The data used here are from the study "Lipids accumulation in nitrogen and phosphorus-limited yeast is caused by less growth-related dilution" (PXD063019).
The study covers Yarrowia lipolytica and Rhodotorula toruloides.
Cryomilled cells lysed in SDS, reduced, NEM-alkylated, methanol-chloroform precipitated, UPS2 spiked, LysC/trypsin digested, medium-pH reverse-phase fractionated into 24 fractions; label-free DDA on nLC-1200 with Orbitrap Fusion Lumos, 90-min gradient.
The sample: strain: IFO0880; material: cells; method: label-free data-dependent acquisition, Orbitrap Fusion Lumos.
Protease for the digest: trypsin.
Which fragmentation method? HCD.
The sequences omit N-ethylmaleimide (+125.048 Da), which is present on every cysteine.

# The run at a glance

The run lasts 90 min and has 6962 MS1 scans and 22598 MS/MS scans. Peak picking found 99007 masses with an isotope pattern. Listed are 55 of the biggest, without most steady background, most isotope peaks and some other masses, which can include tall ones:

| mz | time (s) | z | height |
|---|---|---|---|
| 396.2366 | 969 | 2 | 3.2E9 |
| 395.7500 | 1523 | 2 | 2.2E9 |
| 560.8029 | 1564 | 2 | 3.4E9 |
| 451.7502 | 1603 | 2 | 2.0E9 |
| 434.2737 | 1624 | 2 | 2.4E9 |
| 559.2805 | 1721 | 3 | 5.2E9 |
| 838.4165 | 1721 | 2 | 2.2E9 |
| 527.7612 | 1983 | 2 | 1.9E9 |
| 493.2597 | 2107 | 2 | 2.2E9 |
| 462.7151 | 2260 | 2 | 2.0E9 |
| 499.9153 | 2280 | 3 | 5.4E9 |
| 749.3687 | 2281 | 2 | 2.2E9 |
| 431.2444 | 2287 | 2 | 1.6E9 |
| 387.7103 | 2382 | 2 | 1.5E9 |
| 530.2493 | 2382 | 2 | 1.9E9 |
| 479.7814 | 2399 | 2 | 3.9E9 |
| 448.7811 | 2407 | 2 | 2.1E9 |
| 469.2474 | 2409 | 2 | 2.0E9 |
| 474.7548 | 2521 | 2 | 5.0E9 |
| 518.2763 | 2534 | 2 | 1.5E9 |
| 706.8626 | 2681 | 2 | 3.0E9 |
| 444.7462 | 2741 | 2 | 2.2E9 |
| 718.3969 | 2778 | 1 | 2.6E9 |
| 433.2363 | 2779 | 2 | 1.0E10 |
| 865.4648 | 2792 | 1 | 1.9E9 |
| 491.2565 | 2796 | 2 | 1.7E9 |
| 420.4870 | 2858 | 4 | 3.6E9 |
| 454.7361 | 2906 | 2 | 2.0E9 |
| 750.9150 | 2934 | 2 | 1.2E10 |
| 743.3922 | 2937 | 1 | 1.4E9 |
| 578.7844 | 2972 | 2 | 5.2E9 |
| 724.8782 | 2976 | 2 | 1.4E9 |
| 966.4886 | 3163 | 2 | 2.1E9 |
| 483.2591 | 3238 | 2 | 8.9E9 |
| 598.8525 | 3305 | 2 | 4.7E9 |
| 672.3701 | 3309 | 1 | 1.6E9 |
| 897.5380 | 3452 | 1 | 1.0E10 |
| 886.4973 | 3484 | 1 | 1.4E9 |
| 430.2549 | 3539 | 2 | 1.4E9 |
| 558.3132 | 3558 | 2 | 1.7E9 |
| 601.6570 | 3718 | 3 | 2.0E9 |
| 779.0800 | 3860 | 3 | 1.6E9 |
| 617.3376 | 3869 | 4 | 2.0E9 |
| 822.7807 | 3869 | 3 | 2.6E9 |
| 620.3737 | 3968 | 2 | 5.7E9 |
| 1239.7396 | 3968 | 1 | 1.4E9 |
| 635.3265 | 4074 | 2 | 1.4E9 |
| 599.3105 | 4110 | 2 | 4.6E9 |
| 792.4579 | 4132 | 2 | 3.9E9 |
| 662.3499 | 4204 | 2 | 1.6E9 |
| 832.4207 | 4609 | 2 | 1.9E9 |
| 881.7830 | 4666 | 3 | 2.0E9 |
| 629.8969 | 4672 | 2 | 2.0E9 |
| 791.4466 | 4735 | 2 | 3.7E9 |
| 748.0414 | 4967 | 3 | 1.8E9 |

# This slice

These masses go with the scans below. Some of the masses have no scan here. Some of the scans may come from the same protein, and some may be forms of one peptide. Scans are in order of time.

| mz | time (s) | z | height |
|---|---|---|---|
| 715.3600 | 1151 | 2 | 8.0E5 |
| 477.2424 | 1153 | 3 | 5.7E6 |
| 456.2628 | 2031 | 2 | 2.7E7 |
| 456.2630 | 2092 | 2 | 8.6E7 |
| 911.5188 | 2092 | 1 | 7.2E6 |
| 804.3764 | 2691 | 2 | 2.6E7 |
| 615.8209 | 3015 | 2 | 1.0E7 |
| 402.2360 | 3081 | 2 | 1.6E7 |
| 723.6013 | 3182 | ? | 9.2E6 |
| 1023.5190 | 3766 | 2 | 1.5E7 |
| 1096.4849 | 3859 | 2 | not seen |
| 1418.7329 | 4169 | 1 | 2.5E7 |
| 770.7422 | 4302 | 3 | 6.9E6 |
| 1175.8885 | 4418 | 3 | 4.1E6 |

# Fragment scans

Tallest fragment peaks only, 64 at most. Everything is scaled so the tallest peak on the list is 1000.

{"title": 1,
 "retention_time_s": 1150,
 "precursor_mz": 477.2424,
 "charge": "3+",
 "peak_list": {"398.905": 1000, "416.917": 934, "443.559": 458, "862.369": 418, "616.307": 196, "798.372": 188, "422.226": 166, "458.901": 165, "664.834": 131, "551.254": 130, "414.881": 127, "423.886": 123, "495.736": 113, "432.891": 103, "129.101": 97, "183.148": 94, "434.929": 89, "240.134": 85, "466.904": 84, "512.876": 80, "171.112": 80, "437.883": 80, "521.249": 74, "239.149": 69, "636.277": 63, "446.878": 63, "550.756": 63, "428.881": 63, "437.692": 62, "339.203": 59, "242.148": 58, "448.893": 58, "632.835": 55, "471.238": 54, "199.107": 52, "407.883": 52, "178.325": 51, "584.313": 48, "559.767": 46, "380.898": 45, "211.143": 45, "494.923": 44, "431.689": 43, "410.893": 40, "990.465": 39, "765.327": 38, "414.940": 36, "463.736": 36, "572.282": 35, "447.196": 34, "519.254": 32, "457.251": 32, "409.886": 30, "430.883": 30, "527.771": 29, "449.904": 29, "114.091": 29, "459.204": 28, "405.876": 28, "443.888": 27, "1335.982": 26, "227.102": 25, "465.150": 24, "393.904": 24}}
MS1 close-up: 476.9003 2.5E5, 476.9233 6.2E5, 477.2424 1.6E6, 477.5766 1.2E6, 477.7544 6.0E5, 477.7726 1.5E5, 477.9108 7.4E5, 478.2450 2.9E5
Best match: TPLQKPEDAM[+15.9949]QR (prob. 0.99)
From: BY PROTMAP: gi|472588334|gb|EMS25806.1| lupus La protein [Rhodosporidium toruloides NP11] gi|647396121|emb|CDR38144.1| RHTO0S03e04522g1_1 [Rhodosporidium toruloides] (FGENESH: predicted gene_1.683, A0A0K3C894)
Fragment assignments: 521.249 -> y4, 636.277 -> y5, 862.369 -> y7, 431.689 -> y7^2, 990.465 -> y8, 495.736 -> y8^2, 559.767 -> y9^2, 616.307 -> y10^2, 664.834 -> y11^2, 443.559 -> y11^3, 199.107 -> b2, 457.251 -> y4-CH4SO, 572.282 -> y5-CH4SO, 798.372 -> y7-CH4SO, 463.736 -> y8-CH4SO^2, 550.756 -> y9-H2O^2, 551.254 -> y9-NH3^2, 584.313 -> y10-CH4SO^2, 632.835 -> y11-CH4SO^2, 171.112 -> a2, 471.238 -> prec-H2O^3, 339.203 -> internal PLQ

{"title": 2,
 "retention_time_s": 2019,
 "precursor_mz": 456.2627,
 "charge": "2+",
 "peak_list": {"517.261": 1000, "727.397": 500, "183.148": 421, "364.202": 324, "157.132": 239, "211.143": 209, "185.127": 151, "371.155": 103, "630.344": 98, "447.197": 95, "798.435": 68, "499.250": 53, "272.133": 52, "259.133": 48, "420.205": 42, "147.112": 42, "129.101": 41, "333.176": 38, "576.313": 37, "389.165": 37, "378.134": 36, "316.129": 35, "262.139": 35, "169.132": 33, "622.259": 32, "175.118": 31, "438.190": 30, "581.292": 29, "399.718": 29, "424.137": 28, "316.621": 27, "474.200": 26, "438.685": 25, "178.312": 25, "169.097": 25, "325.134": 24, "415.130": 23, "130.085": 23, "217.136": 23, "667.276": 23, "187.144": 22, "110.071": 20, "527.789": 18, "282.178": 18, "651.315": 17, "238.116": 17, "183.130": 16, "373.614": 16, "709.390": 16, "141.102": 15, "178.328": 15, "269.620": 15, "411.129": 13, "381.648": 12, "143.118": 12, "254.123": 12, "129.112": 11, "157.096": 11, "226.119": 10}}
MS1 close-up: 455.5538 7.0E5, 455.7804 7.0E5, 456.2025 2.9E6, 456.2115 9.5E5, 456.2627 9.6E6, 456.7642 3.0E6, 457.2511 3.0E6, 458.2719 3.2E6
Best match: IAPLPSADK (prob. 0.99)
From: BY PROTMAP: gi|472588334|gb|EMS25806.1| lupus La protein [Rhodosporidium toruloides NP11] gi|647396121|emb|CDR38144.1| RHTO0S03e04522g1_1 [Rhodosporidium toruloides] (FGENESH: predicted gene_1.683, A0A0K3C894)
Fragment assignments: 147.112 -> y1, 262.139 -> y2, 333.176 -> y3, 420.205 -> y4, 517.261 -> y5, 259.133 -> y5^2, 630.344 -> y6, 727.397 -> y7, 364.202 -> y7^2, 798.435 -> y8, 399.718 -> y8^2, 185.127 -> b2, 282.178 -> b3, 129.101 -> y1-H2O, 130.085 -> y1-NH3, 499.250 -> y5-H2O, 709.390 -> y7-H2O, 157.132 -> a2, 141.102 -> internal AP-CO, 169.097 -> internal AP, 183.148 -> internal PL-CO, 211.143 -> internal PL, 371.155 -> internal PSAD, 581.292 -> internal PLPSAD

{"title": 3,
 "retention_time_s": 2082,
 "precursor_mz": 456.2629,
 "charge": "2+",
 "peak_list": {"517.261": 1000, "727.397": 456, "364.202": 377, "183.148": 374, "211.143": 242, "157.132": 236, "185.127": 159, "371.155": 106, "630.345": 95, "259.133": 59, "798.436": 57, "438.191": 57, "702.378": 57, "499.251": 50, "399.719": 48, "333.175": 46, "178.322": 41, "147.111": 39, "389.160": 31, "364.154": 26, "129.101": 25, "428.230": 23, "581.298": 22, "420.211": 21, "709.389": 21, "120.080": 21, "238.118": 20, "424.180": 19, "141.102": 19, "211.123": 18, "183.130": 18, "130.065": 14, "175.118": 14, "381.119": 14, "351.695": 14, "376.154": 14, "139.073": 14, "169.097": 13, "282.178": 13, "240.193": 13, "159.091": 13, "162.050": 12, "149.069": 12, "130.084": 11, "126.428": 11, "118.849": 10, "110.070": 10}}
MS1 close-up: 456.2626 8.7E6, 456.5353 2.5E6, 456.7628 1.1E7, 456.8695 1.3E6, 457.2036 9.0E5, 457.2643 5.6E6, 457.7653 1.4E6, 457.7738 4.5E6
Same precursor as scan 2. Shared peaks include scan 2's y4, y5, y5^2, y6, y7, y7^2, y8 and y8^2.
Best match: IAPLPSADK (prob. 0.99)
From: BY PROTMAP: gi|472588334|gb|EMS25806.1| lupus La protein [Rhodosporidium toruloides NP11] gi|647396121|emb|CDR38144.1| RHTO0S03e04522g1_1 [Rhodosporidium toruloides] (FGENESH: predicted gene_1.683, A0A0K3C894)
Fragment assignments: 147.111 -> y1, 333.175 -> y3, 420.211 -> y4, 517.261 -> y5, 259.133 -> y5^2, 630.345 -> y6, 727.397 -> y7, 364.202 -> y7^2, 798.436 -> y8, 399.719 -> y8^2, 185.127 -> b2, 282.178 -> b3, 129.101 -> y1-H2O, 130.084 -> y1-NH3, 499.251 -> y5-H2O, 709.389 -> y7-H2O, 157.132 -> a2, 141.102 -> internal AP-CO, 169.097 -> internal AP, 183.148 -> internal PL-CO, 211.143 -> internal PL, 371.155 -> internal PSAD

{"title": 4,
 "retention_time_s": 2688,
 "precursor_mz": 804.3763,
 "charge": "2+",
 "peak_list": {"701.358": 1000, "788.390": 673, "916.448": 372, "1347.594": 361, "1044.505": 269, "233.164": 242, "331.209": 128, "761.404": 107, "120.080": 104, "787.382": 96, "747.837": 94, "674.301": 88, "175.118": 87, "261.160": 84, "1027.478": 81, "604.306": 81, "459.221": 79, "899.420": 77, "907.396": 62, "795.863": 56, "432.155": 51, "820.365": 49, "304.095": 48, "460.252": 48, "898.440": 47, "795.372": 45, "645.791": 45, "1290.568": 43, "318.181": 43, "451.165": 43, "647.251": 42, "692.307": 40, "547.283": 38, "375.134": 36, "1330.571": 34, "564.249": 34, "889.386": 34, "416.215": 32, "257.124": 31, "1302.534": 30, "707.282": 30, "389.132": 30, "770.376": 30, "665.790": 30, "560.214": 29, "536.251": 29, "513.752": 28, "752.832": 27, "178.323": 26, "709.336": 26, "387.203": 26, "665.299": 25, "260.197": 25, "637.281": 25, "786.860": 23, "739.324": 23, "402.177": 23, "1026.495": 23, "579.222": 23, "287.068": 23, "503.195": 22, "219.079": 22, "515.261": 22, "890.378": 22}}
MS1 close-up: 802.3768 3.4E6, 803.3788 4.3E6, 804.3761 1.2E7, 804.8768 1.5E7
Best match: LFGGETREDCTVR (prob. 0.70)
From: RHTO0S11e06920g1_1 (RHTO0S_11e06920g, A0A061BDK9), if the peptide is right
Fragment assignments: 175.118 -> y1, 1290.568 -> y10, 645.791 -> y10^2, 1347.594 -> y11, 674.301 -> y11^2, 747.837 -> y12^2, 261.160 -> b2, 318.181 -> b3, 637.281 -> y10-NH3^2, 1330.571 -> y11-NH3, 665.299 -> y11-H2O^2, 665.790 -> y11-NH3^2, 739.324 -> y12-NH3^2, 233.164 -> a2, 795.372 -> prec-H2O^2, 795.863 -> prec-NH3^2, 120.080 -> imm(F)

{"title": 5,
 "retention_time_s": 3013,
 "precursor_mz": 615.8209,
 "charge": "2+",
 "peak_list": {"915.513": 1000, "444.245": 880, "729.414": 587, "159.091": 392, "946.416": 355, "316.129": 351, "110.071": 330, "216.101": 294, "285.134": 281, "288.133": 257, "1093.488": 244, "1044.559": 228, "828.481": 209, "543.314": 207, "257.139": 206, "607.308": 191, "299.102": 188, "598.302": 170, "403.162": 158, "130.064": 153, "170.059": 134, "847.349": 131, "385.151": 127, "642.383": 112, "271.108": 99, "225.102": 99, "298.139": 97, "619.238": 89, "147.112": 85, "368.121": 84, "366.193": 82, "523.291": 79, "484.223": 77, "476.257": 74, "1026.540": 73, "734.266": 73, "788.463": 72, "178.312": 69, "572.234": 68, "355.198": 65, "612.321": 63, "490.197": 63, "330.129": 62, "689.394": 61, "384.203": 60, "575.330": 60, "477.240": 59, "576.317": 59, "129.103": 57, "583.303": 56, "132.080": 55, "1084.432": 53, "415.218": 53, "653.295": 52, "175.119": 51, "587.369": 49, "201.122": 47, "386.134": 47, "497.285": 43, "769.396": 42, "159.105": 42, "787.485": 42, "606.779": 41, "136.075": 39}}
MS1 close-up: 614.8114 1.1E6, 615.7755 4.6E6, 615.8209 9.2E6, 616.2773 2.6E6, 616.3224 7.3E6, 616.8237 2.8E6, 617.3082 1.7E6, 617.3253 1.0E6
Best match: WESVSVVPAEK (prob. 0.99)
From: RHTO0S01e01530g1_1 (RHTO0S_01e01530g, A0A061ADA5)
Fragment assignments: 147.112 -> y1, 444.245 -> y4, 543.314 -> y5, 642.383 -> y6, 729.414 -> y7, 828.481 -> y8, 915.513 -> y9, 1044.559 -> y10, 316.129 -> b2, 403.162 -> b3, 129.103 -> y1-H2O, 1026.540 -> y10-H2O, 385.151 -> b3-H2O, 484.223 -> b4-H2O, 288.133 -> a2, 607.308 -> prec-NH3^2, 298.139 -> internal PAE, 159.091 -> imm(W)
Probable second peptide in the scan: HFVLDECDK, 2+, precursor 615.78. Ions: 285.134 -> b2, 384.203 -> b3, 490.197 -> y3, 497.285 -> b4, 619.238 -> y4, 734.266 -> y5, 847.349 -> y6, 946.416 -> y7, 1093.488 -> y8

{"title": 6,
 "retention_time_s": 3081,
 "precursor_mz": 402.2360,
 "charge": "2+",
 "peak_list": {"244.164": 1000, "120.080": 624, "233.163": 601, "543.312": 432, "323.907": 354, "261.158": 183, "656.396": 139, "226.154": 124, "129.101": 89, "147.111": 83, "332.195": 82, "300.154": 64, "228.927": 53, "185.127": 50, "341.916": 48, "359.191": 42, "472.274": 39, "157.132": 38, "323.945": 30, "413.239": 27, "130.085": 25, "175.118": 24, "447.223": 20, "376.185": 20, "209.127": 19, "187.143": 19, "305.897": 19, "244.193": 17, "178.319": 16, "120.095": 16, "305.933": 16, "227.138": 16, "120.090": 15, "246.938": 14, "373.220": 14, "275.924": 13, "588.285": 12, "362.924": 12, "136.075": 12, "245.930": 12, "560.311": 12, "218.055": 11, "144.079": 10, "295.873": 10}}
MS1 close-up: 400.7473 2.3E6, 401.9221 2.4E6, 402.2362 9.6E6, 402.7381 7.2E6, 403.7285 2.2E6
Best match: FLALDPK (prob. 0.99)
From: BY PROTMAP: gi|472588334|gb|EMS25806.1| lupus La protein [Rhodosporidium toruloides NP11] gi|647396121|emb|CDR38144.1| RHTO0S03e04522g1_1 [Rhodosporidium toruloides] (FGENESH: predicted gene_1.683, A0A0K3C894)
Fragment assignments: 147.111 -> y1, 244.164 -> y2, 359.191 -> y3, 472.274 -> y4, 543.312 -> y5, 656.396 -> y6, 261.158 -> b2, 332.195 -> b3, 560.311 -> b5, 129.101 -> y1-H2O, 130.085 -> y1-NH3, 226.154 -> y2-H2O, 227.138 -> y2-NH3, 233.163 -> a2, 157.132 -> internal LA-CO, 185.127 -> internal LA, 300.154 -> internal ALD, 413.239 -> internal LALD, 120.080 -> imm(F)

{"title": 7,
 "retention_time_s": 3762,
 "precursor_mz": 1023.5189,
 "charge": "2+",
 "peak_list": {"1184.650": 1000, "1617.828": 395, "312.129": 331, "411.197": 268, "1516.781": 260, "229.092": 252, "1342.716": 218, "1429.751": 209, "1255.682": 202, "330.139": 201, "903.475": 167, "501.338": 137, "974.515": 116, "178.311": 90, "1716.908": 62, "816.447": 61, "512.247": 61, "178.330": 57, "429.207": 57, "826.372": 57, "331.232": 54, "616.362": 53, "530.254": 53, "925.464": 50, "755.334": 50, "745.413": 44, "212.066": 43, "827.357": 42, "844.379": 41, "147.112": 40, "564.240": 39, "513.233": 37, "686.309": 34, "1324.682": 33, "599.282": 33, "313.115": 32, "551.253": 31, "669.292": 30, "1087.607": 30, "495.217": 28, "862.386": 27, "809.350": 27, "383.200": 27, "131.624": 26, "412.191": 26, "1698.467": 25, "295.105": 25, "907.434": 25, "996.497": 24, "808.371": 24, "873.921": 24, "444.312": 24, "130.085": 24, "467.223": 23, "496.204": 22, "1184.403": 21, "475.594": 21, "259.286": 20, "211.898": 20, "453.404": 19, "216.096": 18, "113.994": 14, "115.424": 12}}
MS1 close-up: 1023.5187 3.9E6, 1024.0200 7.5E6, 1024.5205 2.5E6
Best match: NNTVTSSSAPLASAEDGLALK (prob. 0.99)
From: SEC7 domain-containing protein (AAT19DRAFT_16261, A0A2T0A663)
Fragment assignments: 147.112 -> y1, 331.232 -> y3, 444.312 -> y4, 501.338 -> y5, 616.362 -> y6, 745.413 -> y7, 816.447 -> y8, 903.475 -> y9, 974.515 -> y10, 1087.607 -> y11, 1184.650 -> y12, 1255.682 -> y13, 1342.716 -> y14, 1429.751 -> y15, 1516.781 -> y16, 1617.828 -> y17, 1716.908 -> y18, 229.092 -> b2, 330.139 -> b3, 429.207 -> b4, 530.254 -> b5, 862.386 -> b9, 130.085 -> y1-NH3, 212.066 -> b2-NH3, 312.129 -> b3-H2O, 313.115 -> b3-NH3, 411.197 -> b4-H2O, 512.247 -> b5-H2O, 513.233 -> b5-NH3, 599.282 -> b6-H2O, 686.309 -> b7-H2O, 844.379 -> b9-H2O, 216.096 -> internal NT

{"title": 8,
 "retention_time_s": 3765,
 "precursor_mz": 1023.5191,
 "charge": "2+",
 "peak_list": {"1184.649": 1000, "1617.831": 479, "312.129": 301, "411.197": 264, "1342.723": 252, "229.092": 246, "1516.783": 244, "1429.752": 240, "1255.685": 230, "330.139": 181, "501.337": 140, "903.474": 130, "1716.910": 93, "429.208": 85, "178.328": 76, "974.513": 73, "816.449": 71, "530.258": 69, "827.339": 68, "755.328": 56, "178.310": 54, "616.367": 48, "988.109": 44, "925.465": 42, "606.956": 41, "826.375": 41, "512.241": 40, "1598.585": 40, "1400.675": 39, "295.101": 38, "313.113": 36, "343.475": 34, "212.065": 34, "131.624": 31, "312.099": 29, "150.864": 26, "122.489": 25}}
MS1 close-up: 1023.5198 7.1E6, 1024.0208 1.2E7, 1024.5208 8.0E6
Same precursor as scan 7 and at about the same time. The peaks in common include scan 7's y10, y12, y13, y14, y15, y16, y17 and y18.
Best match: NNTVTSSSAPLASAEDGLALK (prob. 0.99)
From: SEC7 domain-containing protein (AAT19DRAFT_16261, A0A2T0A663)
Fragment assignments: 501.337 -> y5, 616.367 -> y6, 816.449 -> y8, 903.474 -> y9, 974.513 -> y10, 1184.649 -> y12, 1255.685 -> y13, 1342.723 -> y14, 1429.752 -> y15, 1516.783 -> y16, 1617.831 -> y17, 1716.910 -> y18, 229.092 -> b2, 330.139 -> b3, 429.208 -> b4, 530.258 -> b5, 212.065 -> b2-NH3, 312.129 -> b3-H2O, 313.113 -> b3-NH3, 411.197 -> b4-H2O, 512.241 -> b5-H2O

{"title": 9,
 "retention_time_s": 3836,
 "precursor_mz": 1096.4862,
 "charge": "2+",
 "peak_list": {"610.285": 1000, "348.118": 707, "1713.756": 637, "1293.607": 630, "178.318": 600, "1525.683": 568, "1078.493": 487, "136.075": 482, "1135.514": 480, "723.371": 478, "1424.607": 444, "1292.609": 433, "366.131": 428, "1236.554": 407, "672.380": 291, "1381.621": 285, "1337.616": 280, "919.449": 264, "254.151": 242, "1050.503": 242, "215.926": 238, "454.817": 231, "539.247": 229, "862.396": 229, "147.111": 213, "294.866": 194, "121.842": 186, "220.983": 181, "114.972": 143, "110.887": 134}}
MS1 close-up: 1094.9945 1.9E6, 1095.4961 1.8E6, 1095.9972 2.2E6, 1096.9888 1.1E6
Best match: unassigned

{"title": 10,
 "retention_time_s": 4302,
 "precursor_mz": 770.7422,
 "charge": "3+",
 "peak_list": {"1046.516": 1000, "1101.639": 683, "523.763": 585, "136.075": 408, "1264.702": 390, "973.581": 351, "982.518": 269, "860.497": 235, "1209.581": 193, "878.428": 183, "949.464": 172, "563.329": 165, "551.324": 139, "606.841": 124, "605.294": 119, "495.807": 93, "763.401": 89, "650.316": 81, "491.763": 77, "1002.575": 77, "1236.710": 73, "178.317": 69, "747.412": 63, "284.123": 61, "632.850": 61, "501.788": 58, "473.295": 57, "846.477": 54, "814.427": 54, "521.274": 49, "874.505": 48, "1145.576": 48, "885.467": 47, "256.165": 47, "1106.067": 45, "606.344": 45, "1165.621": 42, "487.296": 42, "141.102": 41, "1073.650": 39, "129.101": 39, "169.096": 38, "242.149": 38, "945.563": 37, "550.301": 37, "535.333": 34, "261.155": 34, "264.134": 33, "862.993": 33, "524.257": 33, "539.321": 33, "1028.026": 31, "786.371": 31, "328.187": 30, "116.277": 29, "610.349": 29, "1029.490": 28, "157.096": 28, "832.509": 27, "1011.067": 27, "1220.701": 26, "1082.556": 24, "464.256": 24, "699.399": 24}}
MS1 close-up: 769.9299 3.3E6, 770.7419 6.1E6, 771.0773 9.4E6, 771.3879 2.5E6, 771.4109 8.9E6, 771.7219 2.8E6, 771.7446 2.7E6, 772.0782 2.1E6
Best match: VGVVAHPSLLQYPADIEM[+15.9949]LNK (prob. 0.99)
From: Alpha beta-hydrolase (FGENESH: predicted gene_15.183, A0A0K3CUT2)
Fragment assignments: 261.155 -> y2, 521.274 -> y4, 650.316 -> y5, 763.401 -> y6, 878.428 -> y7, 949.464 -> y8, 1046.516 -> y9, 523.763 -> y9^2, 1209.581 -> y10, 605.294 -> y10^2, 1028.026 -> y18^2, 1106.067 -> y20^2, 157.096 -> b2, 256.165 -> b3, 563.329 -> b6, 747.412 -> b8, 860.497 -> b9, 973.581 -> b10, 487.296 -> b10^2, 1101.639 -> b11, 551.324 -> b11^2, 1264.702 -> b12, 632.850 -> b12^2, 1082.556 -> b20^2, 699.399 -> y6-CH4SO, 814.427 -> y7-CH4SO, 885.467 -> y8-CH4SO, 982.518 -> y9-CH4SO, 1029.490 -> y9-NH3, 491.763 -> y9-CH4SO^2, 1145.576 -> y10-CH4SO, 129.101 -> a2, 535.333 -> a6, 1073.650 -> a11, 1236.710 -> a12, 141.102 -> internal PA-CO, 169.096 -> internal PA, 242.149 -> internal LQ, 284.123 -> internal PAD, 539.321 -> internal PSLLQ, 136.075 -> imm(Y)

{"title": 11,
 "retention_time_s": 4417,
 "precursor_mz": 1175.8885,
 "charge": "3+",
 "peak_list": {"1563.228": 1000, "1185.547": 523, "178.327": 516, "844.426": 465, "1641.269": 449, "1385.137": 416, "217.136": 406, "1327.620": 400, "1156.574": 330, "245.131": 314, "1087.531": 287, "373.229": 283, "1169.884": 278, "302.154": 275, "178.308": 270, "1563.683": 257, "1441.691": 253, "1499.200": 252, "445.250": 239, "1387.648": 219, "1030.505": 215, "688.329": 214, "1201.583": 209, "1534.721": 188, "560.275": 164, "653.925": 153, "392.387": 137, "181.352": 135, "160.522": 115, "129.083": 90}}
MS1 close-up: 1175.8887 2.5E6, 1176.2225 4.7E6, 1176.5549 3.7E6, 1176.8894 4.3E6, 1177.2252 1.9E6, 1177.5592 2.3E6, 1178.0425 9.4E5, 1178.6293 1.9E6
Best match: MLGVGADIDQRPPGSAGSNLSDWNGWGVQDQAAR (prob. 0.99)
From: Adenylate cyclase (FGENESH: predicted gene_3.471, A0A0K3C8T6)
Fragment assignments: 445.250 -> y4, 560.275 -> y5, 688.329 -> y6, 844.426 -> y8, 1030.505 -> y9, 1087.531 -> y10, 1201.583 -> y11, 1387.648 -> y12, 1185.547 -> y23^2, 1327.620 -> y25^2, 1385.137 -> y26^2, 1441.691 -> y27^2, 1499.200 -> y28^2, 1534.721 -> y29^2, 1563.228 -> y30^2, 1641.269 -> y32^2, 245.131 -> b2, 302.154 -> b3, 1156.574 -> b11, 217.136 -> a2, 1169.884 -> prec-H2O^3

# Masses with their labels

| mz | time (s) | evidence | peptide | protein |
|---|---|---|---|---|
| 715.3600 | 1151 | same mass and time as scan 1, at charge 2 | TPLQKPEDAM[+15.9949]QR | BY PROTMAP: gi|472588334|gb|EMS25806.1| lupus La protein [Rhodosporidium toruloides NP11] gi|647396121|emb|CDR38144.1| RHTO0S03e04522g1_1 [Rhodosporidium toruloides] (A0A0K3C894) |
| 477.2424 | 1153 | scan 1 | TPLQKPEDAM[+15.9949]QR | BY PROTMAP: gi|472588334|gb|EMS25806.1| lupus La protein [Rhodosporidium toruloides NP11] gi|647396121|emb|CDR38144.1| RHTO0S03e04522g1_1 [Rhodosporidium toruloides] (A0A0K3C894) |
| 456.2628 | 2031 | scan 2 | IAPLPSADK | BY PROTMAP: gi|472588334|gb|EMS25806.1| lupus La protein [Rhodosporidium toruloides NP11] gi|647396121|emb|CDR38144.1| RHTO0S03e04522g1_1 [Rhodosporidium toruloides] (A0A0K3C894) |
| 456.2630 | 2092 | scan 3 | IAPLPSADK | BY PROTMAP: gi|472588334|gb|EMS25806.1| lupus La protein [Rhodosporidium toruloides NP11] gi|647396121|emb|CDR38144.1| RHTO0S03e04522g1_1 [Rhodosporidium toruloides] (A0A0K3C894) |
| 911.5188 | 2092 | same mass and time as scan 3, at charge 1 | IAPLPSADK | BY PROTMAP: gi|472588334|gb|EMS25806.1| lupus La protein [Rhodosporidium toruloides NP11] gi|647396121|emb|CDR38144.1| RHTO0S03e04522g1_1 [Rhodosporidium toruloides] (A0A0K3C894) |
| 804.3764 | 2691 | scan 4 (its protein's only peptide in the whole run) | LFGGETREDCTVR (uncertain) | RHTO0S11e06920g1_1 (A0A061BDK9), if the peptide is right (rests on one peptide) |
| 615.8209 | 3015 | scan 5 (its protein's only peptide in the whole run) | WESVSVVPAEK | RHTO0S01e01530g1_1 (A0A061ADA5) (rests on one peptide) |
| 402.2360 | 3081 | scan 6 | FLALDPK | BY PROTMAP: gi|472588334|gb|EMS25806.1| lupus La protein [Rhodosporidium toruloides NP11] gi|647396121|emb|CDR38144.1| RHTO0S03e04522g1_1 [Rhodosporidium toruloides] (A0A0K3C894) |
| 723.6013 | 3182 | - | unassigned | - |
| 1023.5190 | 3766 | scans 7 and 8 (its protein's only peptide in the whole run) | NNTVTSSSAPLASAEDGLALK | SEC7 domain-containing protein (A0A2T0A663) (rests on one peptide) |
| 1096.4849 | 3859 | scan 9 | unassigned | - |
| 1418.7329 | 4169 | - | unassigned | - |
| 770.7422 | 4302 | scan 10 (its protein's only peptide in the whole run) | VGVVAHPSLLQYPADIEM[+15.9949]LNK | Alpha beta-hydrolase (A0A0K3CUT2) (rests on one peptide) |
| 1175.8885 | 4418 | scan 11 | MLGVGADIDQRPPGSAGSNLSDWNGWGVQDQAAR | Adenylate cyclase (A0A0K3C8T6) |

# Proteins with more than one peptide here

- Scans 1, 2, 3 and 6: 3 peptides of BY PROTMAP: gi|472588334|gb|EMS25806.1| lupus La protein [Rhodosporidium toruloides NP11] gi|647396121|emb|CDR38144.1| RHTO0S03e04522g1_1 [Rhodosporidium toruloides] (FGENESH: predicted gene_1.683, A0A0K3C894). These scans cover residues 133-144, 232-238 and 419-427 of its 565 residues.